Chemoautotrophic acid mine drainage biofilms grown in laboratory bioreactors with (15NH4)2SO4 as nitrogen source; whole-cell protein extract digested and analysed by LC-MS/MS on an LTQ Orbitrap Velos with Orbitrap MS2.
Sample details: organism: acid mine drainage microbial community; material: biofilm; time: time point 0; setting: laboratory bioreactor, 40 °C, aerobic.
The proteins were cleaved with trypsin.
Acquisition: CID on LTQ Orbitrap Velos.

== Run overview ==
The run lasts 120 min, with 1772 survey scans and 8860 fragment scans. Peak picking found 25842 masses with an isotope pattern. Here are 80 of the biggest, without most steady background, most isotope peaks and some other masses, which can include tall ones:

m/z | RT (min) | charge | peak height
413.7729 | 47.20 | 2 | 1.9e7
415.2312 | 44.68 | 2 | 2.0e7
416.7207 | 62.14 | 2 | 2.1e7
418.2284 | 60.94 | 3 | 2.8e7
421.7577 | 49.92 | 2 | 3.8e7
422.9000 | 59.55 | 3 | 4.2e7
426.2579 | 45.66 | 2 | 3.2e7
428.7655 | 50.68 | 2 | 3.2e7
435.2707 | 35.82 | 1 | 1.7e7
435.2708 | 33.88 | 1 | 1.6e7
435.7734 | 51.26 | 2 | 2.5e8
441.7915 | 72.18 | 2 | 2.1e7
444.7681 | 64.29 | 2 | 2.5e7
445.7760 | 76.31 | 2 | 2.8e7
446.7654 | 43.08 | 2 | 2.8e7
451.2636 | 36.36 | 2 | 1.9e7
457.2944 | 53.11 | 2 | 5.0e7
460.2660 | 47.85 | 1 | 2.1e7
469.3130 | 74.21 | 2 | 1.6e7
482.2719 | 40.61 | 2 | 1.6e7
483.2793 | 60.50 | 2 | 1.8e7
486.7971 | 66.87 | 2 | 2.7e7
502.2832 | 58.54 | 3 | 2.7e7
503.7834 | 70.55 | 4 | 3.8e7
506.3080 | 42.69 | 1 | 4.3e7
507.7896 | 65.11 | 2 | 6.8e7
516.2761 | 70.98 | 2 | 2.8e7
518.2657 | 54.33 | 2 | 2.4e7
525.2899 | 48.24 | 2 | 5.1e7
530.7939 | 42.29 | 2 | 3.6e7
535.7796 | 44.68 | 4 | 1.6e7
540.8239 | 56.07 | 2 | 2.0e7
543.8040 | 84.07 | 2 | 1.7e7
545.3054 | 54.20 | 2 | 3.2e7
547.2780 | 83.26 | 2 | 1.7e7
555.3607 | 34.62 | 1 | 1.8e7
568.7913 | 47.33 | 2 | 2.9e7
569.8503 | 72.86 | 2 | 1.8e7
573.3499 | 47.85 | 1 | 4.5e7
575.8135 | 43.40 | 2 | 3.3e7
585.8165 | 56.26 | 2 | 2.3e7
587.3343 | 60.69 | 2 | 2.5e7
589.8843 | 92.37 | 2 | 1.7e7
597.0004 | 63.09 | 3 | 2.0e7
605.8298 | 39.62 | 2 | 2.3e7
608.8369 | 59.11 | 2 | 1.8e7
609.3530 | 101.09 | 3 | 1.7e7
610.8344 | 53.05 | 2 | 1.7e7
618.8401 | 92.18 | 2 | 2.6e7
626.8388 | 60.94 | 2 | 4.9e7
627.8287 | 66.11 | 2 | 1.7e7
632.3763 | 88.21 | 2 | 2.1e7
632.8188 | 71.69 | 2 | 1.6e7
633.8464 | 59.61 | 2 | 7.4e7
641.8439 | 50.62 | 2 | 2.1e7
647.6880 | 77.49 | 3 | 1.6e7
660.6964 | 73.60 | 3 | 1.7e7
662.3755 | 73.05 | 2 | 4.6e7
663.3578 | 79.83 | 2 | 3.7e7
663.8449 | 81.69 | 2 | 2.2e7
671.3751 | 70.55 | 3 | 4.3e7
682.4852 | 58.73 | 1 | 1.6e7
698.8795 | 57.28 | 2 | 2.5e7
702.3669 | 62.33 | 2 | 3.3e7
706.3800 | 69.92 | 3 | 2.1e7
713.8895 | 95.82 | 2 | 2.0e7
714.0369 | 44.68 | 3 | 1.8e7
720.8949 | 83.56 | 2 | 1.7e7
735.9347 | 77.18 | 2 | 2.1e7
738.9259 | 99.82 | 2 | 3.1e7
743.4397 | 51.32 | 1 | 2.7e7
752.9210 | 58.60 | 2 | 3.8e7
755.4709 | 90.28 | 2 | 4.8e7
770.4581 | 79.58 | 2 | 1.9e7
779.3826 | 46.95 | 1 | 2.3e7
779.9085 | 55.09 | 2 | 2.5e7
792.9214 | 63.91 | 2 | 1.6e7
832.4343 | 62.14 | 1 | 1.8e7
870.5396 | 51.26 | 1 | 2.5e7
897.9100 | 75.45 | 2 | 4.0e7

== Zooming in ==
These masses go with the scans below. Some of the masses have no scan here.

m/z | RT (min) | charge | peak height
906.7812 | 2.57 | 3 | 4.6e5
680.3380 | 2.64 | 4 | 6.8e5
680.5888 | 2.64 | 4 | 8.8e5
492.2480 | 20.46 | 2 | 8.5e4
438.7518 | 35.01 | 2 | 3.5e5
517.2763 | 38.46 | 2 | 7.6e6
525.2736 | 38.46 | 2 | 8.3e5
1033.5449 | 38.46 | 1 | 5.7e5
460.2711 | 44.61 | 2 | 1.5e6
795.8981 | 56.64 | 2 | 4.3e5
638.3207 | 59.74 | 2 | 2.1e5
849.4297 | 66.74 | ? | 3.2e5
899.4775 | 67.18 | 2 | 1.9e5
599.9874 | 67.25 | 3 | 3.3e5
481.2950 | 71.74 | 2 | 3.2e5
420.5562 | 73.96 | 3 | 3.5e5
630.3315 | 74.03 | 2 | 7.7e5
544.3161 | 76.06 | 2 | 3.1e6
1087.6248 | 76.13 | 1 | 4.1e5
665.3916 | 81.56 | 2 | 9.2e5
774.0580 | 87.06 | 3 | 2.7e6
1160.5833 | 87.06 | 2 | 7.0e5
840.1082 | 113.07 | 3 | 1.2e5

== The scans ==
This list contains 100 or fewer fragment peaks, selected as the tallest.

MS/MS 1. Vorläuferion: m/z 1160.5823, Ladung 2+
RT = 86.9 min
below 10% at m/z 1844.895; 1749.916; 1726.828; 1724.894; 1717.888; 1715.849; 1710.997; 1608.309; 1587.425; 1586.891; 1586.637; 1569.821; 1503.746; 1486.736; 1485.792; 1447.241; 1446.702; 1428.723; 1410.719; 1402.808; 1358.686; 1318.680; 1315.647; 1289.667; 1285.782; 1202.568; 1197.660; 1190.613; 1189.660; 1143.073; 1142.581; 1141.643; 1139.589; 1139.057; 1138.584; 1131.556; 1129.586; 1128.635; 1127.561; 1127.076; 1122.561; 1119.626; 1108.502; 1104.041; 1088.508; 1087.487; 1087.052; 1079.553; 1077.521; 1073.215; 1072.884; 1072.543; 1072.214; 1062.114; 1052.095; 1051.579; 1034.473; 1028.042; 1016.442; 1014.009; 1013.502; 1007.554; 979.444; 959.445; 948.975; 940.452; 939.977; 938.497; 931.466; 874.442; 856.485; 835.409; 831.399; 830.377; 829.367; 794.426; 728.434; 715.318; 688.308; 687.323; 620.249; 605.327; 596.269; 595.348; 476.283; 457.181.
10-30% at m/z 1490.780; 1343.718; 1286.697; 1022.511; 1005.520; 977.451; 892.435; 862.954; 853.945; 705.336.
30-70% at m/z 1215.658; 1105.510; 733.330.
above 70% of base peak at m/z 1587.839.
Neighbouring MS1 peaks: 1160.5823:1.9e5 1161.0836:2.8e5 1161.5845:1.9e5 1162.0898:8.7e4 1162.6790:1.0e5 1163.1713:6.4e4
Suggested sequence: IYFGDHPFGAPILGTEESITR (0.99)
Assignments: 457.181 internal FGDH, 476.283 y4, 596.269 b5, 605.327 y5, 705.336 a6, 715.318 b6-H2O, 733.330 b6, 794.426 y15^2, 830.377 b7, 835.409 y7, 853.945 y16-H2O^2, 862.954 y16^2, 892.435 y8, 939.977 y18-H2O^2, 940.452 y18-NH3^2, 948.975 y18^2, 959.445 b8-H2O, 977.451 b8, 1005.520 y9, 1013.502 y19-H2O^2, 1014.009 b19-H2O^2, 1022.511 y19^2, 1034.473 b9, 1077.521 a10, 1104.041 y20^2, 1105.510 b10, 1197.660 y11-H2O, 1202.568 b11, 1215.658 y11, 1286.697 y12, 1315.647 b12, 1343.718 y13, 1410.719 b13-H2O, 1428.723 b13, 1490.780 y14, 1569.821 y15-H2O, 1587.839 y15, 1715.849 b16, 1724.894 y16, 1844.895 b17

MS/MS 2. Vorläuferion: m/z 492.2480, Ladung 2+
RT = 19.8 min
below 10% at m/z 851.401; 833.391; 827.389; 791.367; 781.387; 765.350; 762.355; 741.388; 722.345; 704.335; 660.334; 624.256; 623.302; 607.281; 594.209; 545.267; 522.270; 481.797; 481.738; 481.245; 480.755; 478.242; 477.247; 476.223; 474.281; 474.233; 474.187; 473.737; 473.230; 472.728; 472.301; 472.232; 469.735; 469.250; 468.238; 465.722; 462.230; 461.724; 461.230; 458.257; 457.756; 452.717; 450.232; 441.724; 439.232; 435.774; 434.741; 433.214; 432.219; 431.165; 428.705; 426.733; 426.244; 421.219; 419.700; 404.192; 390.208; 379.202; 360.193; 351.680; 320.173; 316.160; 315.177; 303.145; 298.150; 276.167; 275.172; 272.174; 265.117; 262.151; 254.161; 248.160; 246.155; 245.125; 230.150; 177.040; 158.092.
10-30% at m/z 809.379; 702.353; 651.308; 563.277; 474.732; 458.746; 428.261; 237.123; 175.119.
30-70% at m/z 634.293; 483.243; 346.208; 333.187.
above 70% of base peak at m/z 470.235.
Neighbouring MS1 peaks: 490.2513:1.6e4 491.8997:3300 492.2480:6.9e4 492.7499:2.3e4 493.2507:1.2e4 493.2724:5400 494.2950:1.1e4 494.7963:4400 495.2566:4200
Suggested sequence: TYRTEASR (0.99)
Assignments: 158.092 y1-NH3, 175.119 y1, 237.123 a2, 245.125 y2-NH3, 262.151 y2, 265.117 b2, 315.177 y3-H2O, 316.160 y3-NH3, 320.173 internal YR, 333.187 y3, 351.680 y6-NH3^2, 360.193 y6^2, 404.192 b3-NH3, 421.219 b3, 433.214 y7-NH3^2, 441.724 y7^2, 462.230 y4, 483.243 precursor-H2O^2, 522.270 b4, 545.267 y5-H2O, 563.277 y5, 651.308 b5, 702.353 y6-NH3, 704.335 b6-H2O, 722.345 b6, 781.387 a7, 791.367 b7-H2O, 809.379 b7

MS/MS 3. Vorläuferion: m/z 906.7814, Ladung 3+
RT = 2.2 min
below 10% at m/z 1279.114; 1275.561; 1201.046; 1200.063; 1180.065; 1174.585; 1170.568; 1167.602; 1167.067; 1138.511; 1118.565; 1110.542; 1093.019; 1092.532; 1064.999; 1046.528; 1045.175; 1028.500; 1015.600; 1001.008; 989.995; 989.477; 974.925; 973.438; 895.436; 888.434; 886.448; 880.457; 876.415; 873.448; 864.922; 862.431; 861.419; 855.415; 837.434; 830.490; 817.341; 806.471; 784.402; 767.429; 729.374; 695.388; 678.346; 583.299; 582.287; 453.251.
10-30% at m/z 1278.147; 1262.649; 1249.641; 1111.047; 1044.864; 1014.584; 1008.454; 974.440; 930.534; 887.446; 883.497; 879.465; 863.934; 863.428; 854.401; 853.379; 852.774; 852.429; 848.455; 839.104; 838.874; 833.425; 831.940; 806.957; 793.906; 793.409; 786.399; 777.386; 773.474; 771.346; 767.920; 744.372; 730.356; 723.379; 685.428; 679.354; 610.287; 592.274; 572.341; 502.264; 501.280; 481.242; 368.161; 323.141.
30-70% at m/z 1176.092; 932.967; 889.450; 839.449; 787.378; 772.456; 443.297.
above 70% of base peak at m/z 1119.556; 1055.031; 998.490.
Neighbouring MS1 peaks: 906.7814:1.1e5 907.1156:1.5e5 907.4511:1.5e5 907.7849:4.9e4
Suggested sequence: YGFLEIMSDEAREYLESLEPAKK (0.99)
Assignments: 368.161 b3, 443.297 y4, 453.251 a4, 481.242 b4, 572.341 y5, 592.274 b5-H2O, 610.287 b5, 685.428 y6, 723.379 b6, 767.429 y13^2, 771.346 b13^2, 772.456 y7, 784.402 y20^3, 831.940 y14^2, 833.425 y21^3, 852.429 y22^3, 854.401 b7, 880.457 y15-H2O^2, 883.497 y8-H2O, 889.450 y15^2, 932.967 y16^2, 989.477 y17-H2O^2, 998.490 y17^2, 1008.454 b17-H2O^2, 1014.584 y9, 1046.528 y18-NH3^2, 1055.031 y18^2, 1064.999 b18-H2O^2, 1110.542 y19-H2O^2, 1111.047 y19-NH3^2, 1119.556 y19^2, 1138.511 b19^2, 1167.602 y20-NH3^2, 1176.092 y20^2, 1249.641 y21^2, 1278.147 y22^2

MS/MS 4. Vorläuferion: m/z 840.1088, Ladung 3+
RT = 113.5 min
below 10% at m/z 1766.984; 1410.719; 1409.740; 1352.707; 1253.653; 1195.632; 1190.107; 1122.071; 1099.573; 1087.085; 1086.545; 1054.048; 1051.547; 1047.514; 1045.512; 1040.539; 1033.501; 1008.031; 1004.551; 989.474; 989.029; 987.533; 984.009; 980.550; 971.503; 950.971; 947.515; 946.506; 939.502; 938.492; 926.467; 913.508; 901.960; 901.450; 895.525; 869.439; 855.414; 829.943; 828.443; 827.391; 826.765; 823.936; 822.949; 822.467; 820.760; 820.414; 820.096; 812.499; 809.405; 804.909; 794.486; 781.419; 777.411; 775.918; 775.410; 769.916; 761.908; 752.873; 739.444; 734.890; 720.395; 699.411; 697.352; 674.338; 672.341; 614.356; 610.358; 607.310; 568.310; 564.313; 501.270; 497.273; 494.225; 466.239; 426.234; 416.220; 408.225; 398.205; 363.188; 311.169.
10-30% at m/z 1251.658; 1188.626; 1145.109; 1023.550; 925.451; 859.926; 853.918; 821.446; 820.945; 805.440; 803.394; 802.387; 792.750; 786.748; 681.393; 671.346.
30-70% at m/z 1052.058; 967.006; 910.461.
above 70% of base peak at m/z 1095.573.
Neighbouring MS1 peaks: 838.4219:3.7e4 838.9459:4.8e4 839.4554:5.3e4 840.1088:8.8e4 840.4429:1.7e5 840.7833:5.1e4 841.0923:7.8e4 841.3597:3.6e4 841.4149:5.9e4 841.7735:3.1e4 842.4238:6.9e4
Suggested sequence: AASVSGLLLTTEVMICDIPEKEAK (0.90)
Assignments: 311.169 b4-H2O, 398.205 b5-H2O, 416.220 b5, 568.310 b7-H2O, 681.393 b8-H2O, 699.411 b8, 752.873 y13^2, 792.750 y22^3, 794.486 b9-H2O, 803.394 y14^2, 812.499 b9, 853.918 y15^2, 895.525 b10-H2O, 901.450 y16-H2O^2, 901.960 y16-NH3^2, 910.461 y16^2, 967.006 y17^2, 1023.550 y18^2, 1052.058 y19^2, 1095.573 y20^2, 1145.109 y21^2, 1188.626 y22^2

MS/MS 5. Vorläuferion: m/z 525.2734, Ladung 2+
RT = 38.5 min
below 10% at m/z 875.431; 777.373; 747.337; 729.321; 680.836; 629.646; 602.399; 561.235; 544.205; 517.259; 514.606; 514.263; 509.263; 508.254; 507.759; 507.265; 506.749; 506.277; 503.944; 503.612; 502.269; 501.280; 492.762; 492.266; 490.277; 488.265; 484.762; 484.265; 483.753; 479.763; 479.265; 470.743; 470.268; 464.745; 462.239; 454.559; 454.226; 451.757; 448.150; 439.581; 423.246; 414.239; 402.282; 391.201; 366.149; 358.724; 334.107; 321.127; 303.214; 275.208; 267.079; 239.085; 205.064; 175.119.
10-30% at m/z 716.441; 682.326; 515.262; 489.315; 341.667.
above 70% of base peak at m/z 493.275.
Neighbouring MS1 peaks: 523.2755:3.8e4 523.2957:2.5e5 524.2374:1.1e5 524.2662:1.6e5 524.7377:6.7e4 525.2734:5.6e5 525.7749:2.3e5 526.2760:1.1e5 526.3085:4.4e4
Suggested sequence: M[+15.9949]GENISVKR (0.99)
Assignments: 175.119 y1, 205.064 b2, 303.214 y2, 334.107 b3, 358.724 y6^2, 402.282 y3, 414.239 y7-H2O^2, 423.246 y7^2, 448.150 b4, 451.757 y8^2, 489.315 y4, 493.275 precursor-CH4SO^2, 544.205 b5-NH3, 561.235 b5, 602.399 y5, 716.441 y6, 729.321 b7-H2O, 747.337 b7, 875.431 b8

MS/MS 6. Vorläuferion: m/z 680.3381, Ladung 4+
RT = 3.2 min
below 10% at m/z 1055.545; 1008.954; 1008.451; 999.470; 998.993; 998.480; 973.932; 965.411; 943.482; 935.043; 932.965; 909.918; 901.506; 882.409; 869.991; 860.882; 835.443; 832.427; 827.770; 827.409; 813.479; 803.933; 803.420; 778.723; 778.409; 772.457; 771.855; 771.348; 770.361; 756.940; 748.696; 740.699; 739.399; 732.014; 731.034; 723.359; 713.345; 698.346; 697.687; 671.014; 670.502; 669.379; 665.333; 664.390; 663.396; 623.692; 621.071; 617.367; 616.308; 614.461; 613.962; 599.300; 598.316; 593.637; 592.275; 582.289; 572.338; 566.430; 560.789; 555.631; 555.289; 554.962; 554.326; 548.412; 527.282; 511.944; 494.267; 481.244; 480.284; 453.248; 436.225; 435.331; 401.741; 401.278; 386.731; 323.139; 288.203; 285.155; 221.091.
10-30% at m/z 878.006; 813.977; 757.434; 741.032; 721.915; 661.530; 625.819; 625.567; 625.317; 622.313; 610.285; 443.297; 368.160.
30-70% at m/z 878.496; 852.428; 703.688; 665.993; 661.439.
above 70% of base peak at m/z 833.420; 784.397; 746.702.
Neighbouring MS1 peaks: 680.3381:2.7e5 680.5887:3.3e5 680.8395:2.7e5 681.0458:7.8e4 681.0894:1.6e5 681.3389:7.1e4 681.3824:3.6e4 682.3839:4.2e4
Same neutral mass as scan 3, at another charge. Shared peaks include that scan's y4, y5, y7, y16^2, y17^2, y20^3, y21^3 and y22^3.
Suggested sequence: YGFLEIMSDEAREYLESLEPAKK (0.99)
Assignments: 221.091 b2, 368.160 b3, 386.731 y7^2, 443.297 y4, 453.248 a4, 481.244 b4, 511.944 y13^3, 554.326 y5-H2O, 554.962 y14^3, 572.338 y5, 582.289 a5, 592.275 b5-H2O, 610.285 b5, 622.313 y16^3, 625.317 y21^4, 625.567 y21^4 iso1, 625.819 y21^4 iso2, 665.993 y17^3, 703.688 y18^3, 746.702 y19^3, 771.348 b13^2, 771.855 b13^2 iso1, 772.457 y7, 784.397 y20^3, 833.420 y21^3, 852.428 y22^3, 901.506 y8, 932.965 y16^2, 998.480 y17^2, 1008.451 b17-H2O^2, 1008.954 b17-NH3^2

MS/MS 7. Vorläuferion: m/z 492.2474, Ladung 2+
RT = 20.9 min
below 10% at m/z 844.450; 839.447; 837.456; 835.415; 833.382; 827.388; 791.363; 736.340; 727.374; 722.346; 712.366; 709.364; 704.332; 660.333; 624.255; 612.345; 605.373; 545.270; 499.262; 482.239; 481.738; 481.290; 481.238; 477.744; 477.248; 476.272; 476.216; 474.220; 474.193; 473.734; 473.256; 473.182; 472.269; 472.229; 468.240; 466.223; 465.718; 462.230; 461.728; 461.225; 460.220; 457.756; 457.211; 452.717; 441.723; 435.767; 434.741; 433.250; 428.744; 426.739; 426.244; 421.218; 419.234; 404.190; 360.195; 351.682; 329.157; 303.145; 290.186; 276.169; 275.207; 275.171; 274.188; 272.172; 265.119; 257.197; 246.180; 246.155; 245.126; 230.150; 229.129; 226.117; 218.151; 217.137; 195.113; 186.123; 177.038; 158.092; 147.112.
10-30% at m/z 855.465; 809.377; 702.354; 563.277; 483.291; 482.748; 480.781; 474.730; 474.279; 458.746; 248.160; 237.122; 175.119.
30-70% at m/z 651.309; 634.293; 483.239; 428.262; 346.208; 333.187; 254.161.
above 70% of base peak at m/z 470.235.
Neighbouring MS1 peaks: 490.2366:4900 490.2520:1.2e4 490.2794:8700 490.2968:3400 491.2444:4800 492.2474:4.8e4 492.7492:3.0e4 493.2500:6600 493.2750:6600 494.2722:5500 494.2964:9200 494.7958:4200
The same precursor as scan 2. Recurring here: that scan's b6, b7, y1, y3, y4, y5, y6^2 and y7^2.
Suggested sequence: TYRTEASR (0.99)
Assignments: 158.092 y1-NH3, 175.119 y1, 237.122 a2, 245.126 y2-NH3, 265.119 b2, 333.187 y3, 351.682 y6-NH3^2, 360.195 y6^2, 404.190 b3-NH3, 421.218 b3, 441.723 y7^2, 462.230 y4, 483.239 precursor-H2O^2, 545.270 y5-H2O, 563.277 y5, 651.309 b5, 702.354 y6-NH3, 704.332 b6-H2O, 722.346 b6, 791.363 b7-H2O, 809.377 b7

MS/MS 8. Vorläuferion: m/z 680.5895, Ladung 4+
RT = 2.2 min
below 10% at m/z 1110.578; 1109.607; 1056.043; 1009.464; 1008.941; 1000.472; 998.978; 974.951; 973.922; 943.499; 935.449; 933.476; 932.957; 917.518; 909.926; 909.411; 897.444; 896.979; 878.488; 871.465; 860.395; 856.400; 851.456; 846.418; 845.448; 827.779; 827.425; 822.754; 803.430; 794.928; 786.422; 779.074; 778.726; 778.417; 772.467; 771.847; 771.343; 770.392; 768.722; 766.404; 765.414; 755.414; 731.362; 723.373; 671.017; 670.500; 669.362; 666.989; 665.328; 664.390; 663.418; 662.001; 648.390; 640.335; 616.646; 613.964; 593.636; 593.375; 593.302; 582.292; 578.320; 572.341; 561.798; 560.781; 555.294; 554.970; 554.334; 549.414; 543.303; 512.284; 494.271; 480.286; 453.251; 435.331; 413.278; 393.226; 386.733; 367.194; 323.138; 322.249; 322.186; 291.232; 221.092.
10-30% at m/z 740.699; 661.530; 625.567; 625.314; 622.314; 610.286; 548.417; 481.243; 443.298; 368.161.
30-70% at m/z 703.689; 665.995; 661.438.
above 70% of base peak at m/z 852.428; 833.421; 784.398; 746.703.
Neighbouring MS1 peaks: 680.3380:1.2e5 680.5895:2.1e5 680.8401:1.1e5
Suggested sequence: YGFLEIMSDEAREYLESLEPAKK isolated at M+1 (0.99)
Assignments: 221.092 b2, 368.161 b3, 386.733 y7^2, 443.298 y4, 453.251 a4, 481.243 b4, 554.334 y5-H2O, 572.341 y5, 582.292 a5, 593.302 y15^3, 593.636 y15^3 iso1, 610.286 b5, 622.314 y16^3, 625.314 y21^4, 625.567 y21^4 iso1, 665.995 y17^3, 703.689 y18^3, 723.373 b6, 746.703 y19^3, 771.343 b13^2, 771.847 b13^2 iso1, 784.398 y20^3, 833.421 y21^3, 852.428 y22^3, 1008.941 b17-NH3^2

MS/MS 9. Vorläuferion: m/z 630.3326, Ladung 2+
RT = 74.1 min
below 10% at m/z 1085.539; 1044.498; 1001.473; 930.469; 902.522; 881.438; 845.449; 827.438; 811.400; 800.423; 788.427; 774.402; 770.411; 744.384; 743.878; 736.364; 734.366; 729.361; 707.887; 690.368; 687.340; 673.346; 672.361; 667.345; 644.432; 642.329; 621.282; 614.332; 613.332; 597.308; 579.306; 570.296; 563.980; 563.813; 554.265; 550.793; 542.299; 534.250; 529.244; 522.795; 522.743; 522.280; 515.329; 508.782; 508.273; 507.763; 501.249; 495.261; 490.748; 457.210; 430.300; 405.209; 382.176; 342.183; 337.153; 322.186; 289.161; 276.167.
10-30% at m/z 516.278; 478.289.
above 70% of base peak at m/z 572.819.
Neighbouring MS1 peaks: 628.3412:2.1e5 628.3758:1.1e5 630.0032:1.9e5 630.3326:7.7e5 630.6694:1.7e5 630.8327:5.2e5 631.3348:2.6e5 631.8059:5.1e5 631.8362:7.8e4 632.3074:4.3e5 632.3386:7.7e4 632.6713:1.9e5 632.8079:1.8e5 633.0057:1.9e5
Suggested sequence: DLPMIPDRFR (0.95)
Assignments: 322.186 y2, 342.183 internal LPM, 457.210 b4, 478.289 y3, 507.763 y8-NH3^2, 516.278 y8^2, 542.299 a5, 554.265 internal PMIPD, 563.813 y9-H2O^2, 570.296 b5, 572.819 y9^2, 667.345 b6, 672.361 y5-H2O, 673.346 y5-NH3, 690.368 y5, 1085.539 b9

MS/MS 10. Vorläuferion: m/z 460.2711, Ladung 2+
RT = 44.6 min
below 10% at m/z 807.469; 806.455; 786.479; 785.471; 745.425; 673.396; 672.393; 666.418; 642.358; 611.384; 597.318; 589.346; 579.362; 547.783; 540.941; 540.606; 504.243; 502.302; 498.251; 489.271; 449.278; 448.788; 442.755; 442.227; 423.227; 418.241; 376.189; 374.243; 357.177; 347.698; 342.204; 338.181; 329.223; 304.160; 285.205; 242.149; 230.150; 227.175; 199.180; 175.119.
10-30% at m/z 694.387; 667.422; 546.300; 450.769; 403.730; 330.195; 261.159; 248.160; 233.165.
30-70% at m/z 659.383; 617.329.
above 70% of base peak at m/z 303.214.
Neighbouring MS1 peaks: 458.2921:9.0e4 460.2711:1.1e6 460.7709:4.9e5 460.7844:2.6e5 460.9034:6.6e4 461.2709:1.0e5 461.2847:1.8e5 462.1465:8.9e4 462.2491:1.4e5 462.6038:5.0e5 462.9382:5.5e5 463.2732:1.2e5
Suggested sequence: LFIQDKR (0.99)
Assignments: 175.119 y1, 233.165 a2, 242.149 internal IQ, 261.159 b2, 285.205 y2-H2O, 303.214 y2, 330.195 y5^2, 357.177 internal IQD, 374.243 b3, 403.730 y6^2, 418.241 y3, 502.302 b4, 504.243 internal FIQD, 546.300 y4, 617.329 b5, 642.358 y5-NH3, 659.383 y5, 745.425 b6, 806.455 y6

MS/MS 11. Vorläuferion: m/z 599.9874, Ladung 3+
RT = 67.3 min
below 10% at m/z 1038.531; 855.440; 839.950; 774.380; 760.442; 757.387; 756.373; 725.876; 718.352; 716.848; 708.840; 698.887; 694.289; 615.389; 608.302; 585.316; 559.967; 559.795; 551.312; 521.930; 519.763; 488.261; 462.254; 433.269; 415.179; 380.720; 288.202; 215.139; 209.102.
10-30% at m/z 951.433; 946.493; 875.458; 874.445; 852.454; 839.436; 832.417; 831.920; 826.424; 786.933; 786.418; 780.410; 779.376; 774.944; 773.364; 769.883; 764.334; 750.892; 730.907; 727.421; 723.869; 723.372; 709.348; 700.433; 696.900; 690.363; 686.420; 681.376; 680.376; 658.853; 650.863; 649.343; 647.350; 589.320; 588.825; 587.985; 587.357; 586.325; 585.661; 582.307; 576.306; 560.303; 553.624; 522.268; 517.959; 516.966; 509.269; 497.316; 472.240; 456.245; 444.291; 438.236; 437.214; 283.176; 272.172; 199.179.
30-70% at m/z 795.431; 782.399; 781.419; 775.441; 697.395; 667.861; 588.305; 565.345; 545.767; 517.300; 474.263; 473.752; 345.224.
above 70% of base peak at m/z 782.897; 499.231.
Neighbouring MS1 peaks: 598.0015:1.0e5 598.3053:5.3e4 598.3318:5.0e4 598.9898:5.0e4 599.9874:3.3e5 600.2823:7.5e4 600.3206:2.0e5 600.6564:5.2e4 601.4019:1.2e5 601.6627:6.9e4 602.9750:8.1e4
Suggested sequence: AHQ[+0.9840]VPILDAATN[+0.9840]PAHLK (0.99)
Assignments: 209.102 b2, 283.176 y5^2, 380.720 b7^2, 437.214 b4, 438.236 b8^2, 462.254 y9^2, 473.752 b9^2, 509.269 b10^2, 519.763 y10^2, 559.795 b11^2, 565.345 y5, 576.306 y11^2, 608.302 b12-H2O^2, 647.350 b6, 680.376 y6, 681.376 y13^2, 730.907 y14^2, 760.442 b7, 769.883 b15^2, 781.419 y7, 786.418 y15-H2O^2, 795.431 y15^2, 826.424 b16^2, 852.454 y8, 855.440 y16-NH3^2, 875.458 b8, 946.493 b9, 1038.531 y10

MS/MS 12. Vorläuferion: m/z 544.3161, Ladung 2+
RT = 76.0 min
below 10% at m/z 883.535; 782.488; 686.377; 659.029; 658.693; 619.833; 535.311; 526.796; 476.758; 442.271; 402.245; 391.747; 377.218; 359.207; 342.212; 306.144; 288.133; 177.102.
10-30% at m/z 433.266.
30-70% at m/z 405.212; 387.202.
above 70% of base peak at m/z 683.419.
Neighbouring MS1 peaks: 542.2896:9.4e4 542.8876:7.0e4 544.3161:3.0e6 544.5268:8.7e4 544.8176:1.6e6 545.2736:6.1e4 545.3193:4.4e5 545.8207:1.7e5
Suggested sequence: GFTVPAINIR (0.90)
Assignments: 177.102 a2, 288.133 b3-H2O, 306.144 b3, 342.212 y6^2, 377.218 a4, 387.202 b4-H2O, 391.747 y7^2, 402.245 y3, 405.212 b4, 433.266 y8-H2O^2, 442.271 y8^2, 535.311 precursor-H2O^2, 683.419 y6, 782.488 y7, 883.535 y8

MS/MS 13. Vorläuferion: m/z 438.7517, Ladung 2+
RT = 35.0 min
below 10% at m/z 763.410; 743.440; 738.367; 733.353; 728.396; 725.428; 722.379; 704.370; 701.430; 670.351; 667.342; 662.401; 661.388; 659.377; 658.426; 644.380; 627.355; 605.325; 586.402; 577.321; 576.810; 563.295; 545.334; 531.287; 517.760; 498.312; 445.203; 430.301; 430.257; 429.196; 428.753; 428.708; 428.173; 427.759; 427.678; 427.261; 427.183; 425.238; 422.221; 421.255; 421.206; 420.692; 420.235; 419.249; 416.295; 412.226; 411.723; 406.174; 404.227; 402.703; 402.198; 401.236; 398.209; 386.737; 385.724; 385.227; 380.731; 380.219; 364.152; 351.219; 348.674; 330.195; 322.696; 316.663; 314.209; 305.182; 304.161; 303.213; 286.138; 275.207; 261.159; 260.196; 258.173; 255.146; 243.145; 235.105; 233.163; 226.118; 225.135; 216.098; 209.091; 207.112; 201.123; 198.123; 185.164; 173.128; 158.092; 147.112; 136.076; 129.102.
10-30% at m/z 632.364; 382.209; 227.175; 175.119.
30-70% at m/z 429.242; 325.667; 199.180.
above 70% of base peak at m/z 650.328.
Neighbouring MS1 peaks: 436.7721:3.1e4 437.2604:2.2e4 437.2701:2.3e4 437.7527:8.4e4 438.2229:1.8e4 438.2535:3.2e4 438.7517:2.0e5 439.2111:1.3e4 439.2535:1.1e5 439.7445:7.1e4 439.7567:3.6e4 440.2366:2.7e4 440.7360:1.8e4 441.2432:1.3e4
Suggested sequence: IISEMKR (0.15); alternatively LLSEMKR (0.15)
Assignments under the best match: 158.092 y1-NH3, 173.128 internal IS-CO, 175.119 y1, 199.180 a2, 201.123 internal IS, 227.175 b2, 303.213 y2, 314.209 b3, 316.663 y5-H2O^2, 325.667 y5^2, 382.209 y6^2, 425.238 b4-H2O, 563.295 y4, 650.328 y5, 763.410 y6

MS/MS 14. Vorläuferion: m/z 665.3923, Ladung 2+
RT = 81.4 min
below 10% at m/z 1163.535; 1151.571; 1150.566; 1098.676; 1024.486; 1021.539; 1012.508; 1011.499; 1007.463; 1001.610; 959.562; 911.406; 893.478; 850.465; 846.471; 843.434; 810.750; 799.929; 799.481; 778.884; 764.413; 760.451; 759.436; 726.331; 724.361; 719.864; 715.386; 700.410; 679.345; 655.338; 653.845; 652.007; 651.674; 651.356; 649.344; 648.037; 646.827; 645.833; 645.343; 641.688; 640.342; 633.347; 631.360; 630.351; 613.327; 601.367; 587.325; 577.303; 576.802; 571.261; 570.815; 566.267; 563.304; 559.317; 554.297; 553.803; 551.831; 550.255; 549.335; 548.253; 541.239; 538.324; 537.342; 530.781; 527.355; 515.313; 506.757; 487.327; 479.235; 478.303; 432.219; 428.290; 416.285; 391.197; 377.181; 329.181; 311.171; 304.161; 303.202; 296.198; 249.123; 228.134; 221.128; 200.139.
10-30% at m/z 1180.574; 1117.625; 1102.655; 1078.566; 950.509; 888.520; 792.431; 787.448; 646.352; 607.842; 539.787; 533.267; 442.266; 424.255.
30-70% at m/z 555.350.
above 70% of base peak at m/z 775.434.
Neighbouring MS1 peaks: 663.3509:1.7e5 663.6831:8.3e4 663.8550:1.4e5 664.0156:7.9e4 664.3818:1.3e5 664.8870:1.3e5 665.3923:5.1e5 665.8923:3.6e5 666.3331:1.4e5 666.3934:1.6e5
Suggested sequence: NITLIPYSPLAK (0.99)
Assignments: 200.139 a2, 228.134 b2, 311.171 b3-H2O, 329.181 b3, 424.255 b4-H2O, 428.290 y4, 442.266 b4, 515.313 y5, 527.355 a5, 537.342 b5-H2O, 538.324 b5-NH3, 551.831 y10^2, 555.350 b5, 775.434 y7, 888.520 y8, 1001.610 y9, 1102.655 y10

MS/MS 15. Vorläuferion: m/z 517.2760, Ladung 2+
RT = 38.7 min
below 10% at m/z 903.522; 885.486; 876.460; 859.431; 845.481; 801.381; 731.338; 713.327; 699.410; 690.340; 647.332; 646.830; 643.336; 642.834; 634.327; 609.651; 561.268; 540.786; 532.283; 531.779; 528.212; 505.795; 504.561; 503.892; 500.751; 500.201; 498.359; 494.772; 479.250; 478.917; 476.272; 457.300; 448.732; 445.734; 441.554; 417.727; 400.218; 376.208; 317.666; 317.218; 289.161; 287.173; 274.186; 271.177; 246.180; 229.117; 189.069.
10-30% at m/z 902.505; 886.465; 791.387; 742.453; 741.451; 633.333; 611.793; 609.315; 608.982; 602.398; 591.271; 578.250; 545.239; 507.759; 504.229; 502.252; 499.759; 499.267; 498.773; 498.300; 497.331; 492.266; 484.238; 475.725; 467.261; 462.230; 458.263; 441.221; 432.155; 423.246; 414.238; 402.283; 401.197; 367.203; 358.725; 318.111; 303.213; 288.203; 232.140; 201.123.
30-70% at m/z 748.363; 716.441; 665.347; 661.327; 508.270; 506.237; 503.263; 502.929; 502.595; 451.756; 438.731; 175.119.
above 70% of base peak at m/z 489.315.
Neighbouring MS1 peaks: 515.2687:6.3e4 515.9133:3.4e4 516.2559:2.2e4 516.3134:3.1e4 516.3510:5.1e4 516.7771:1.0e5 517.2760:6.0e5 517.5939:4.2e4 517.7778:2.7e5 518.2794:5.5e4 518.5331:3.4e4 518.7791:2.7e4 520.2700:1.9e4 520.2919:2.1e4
Relative to scan 5, the neutral mass is about 15.99 Da lighter. The peaks in common include scan 5's y2, y3, y4, y5, y6, y6^2, y7^2 and y8^2. Shifted by that mass: that scan's b2 to 189.069, b3 to 318.111, b4 to 432.155, b5 to 545.239, b7 to 731.338.
Suggested sequence: MGENISVKR (0.99)
Assignments: 175.119 y1, 189.069 b2, 303.213 y2, 318.111 b3, 358.725 y6^2, 402.283 y3, 414.238 y7-H2O^2, 423.246 y7^2, 432.155 b4, 451.756 y8^2, 489.315 y4, 508.270 precursor-H2O^2, 528.212 b5-NH3, 545.239 b5, 602.398 y5, 699.410 y6-NH3, 713.327 b7-H2O, 716.441 y6, 731.338 b7, 845.481 y7, 859.431 b8, 885.486 y8-NH3, 902.505 y8

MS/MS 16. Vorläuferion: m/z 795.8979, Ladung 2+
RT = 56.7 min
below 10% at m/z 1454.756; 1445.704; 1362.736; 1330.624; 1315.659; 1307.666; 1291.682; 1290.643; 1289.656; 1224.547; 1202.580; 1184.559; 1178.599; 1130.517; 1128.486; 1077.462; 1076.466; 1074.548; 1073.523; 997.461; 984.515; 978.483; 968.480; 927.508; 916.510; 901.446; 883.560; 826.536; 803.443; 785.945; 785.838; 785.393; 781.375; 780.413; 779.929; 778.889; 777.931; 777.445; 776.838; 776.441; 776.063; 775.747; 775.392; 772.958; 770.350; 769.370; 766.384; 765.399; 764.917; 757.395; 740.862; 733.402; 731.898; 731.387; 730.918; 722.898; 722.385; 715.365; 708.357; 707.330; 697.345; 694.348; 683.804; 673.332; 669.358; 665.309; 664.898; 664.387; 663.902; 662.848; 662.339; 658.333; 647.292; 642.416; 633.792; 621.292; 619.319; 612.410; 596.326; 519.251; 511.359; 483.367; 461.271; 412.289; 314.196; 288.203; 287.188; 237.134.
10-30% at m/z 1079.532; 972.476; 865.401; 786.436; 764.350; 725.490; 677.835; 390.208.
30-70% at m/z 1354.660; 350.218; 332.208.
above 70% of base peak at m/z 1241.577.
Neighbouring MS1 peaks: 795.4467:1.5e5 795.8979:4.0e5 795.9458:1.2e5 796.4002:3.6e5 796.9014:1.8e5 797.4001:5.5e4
Suggested sequence: HVIPGDANYYSLNK (0.90)
Assignments: 237.134 b2, 332.208 b3-H2O, 350.218 b3, 461.271 y4, 619.319 b6, 621.292 y11^2, 677.835 y12^2, 901.446 y7, 972.476 y8, 1130.517 b10, 1224.547 y11-NH3, 1241.577 y11, 1354.660 y12

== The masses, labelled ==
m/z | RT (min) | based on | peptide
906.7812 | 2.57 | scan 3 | YGFLEIMSDEAREYLESLEPAKK
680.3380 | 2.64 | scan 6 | YGFLEIMSDEAREYLESLEPAKK
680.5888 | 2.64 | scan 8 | YGFLEIMSDEAREYLESLEPAKK isolated at M+1
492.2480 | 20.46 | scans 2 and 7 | TYRTEASR
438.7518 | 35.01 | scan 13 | IISEMKR (only a guess)
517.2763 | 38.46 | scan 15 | MGENISVKR
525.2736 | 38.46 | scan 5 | M[+15.9949]GENISVKR
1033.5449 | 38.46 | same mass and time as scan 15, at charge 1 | MGENISVKR
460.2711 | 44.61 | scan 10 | LFIQDKR
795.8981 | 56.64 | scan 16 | HVIPGDANYYSLNK
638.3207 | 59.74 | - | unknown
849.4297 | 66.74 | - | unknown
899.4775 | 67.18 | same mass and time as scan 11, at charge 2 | AHQ[+0.9840]VPILDAATN[+0.9840]PAHLK
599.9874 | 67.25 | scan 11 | AHQ[+0.9840]VPILDAATN[+0.9840]PAHLK
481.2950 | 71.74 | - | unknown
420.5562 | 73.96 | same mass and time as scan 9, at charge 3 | DLPMIPDRFR
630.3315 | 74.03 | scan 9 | DLPMIPDRFR
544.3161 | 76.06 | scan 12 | GFTVPAINIR
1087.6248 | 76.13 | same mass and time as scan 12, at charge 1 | GFTVPAINIR
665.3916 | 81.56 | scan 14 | NITLIPYSPLAK
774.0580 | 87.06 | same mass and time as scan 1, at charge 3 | IYFGDHPFGAPILGTEESITR
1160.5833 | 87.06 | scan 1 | IYFGDHPFGAPILGTEESITR
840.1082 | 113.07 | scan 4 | AASVSGLLLTTEVMICDIPEKEAK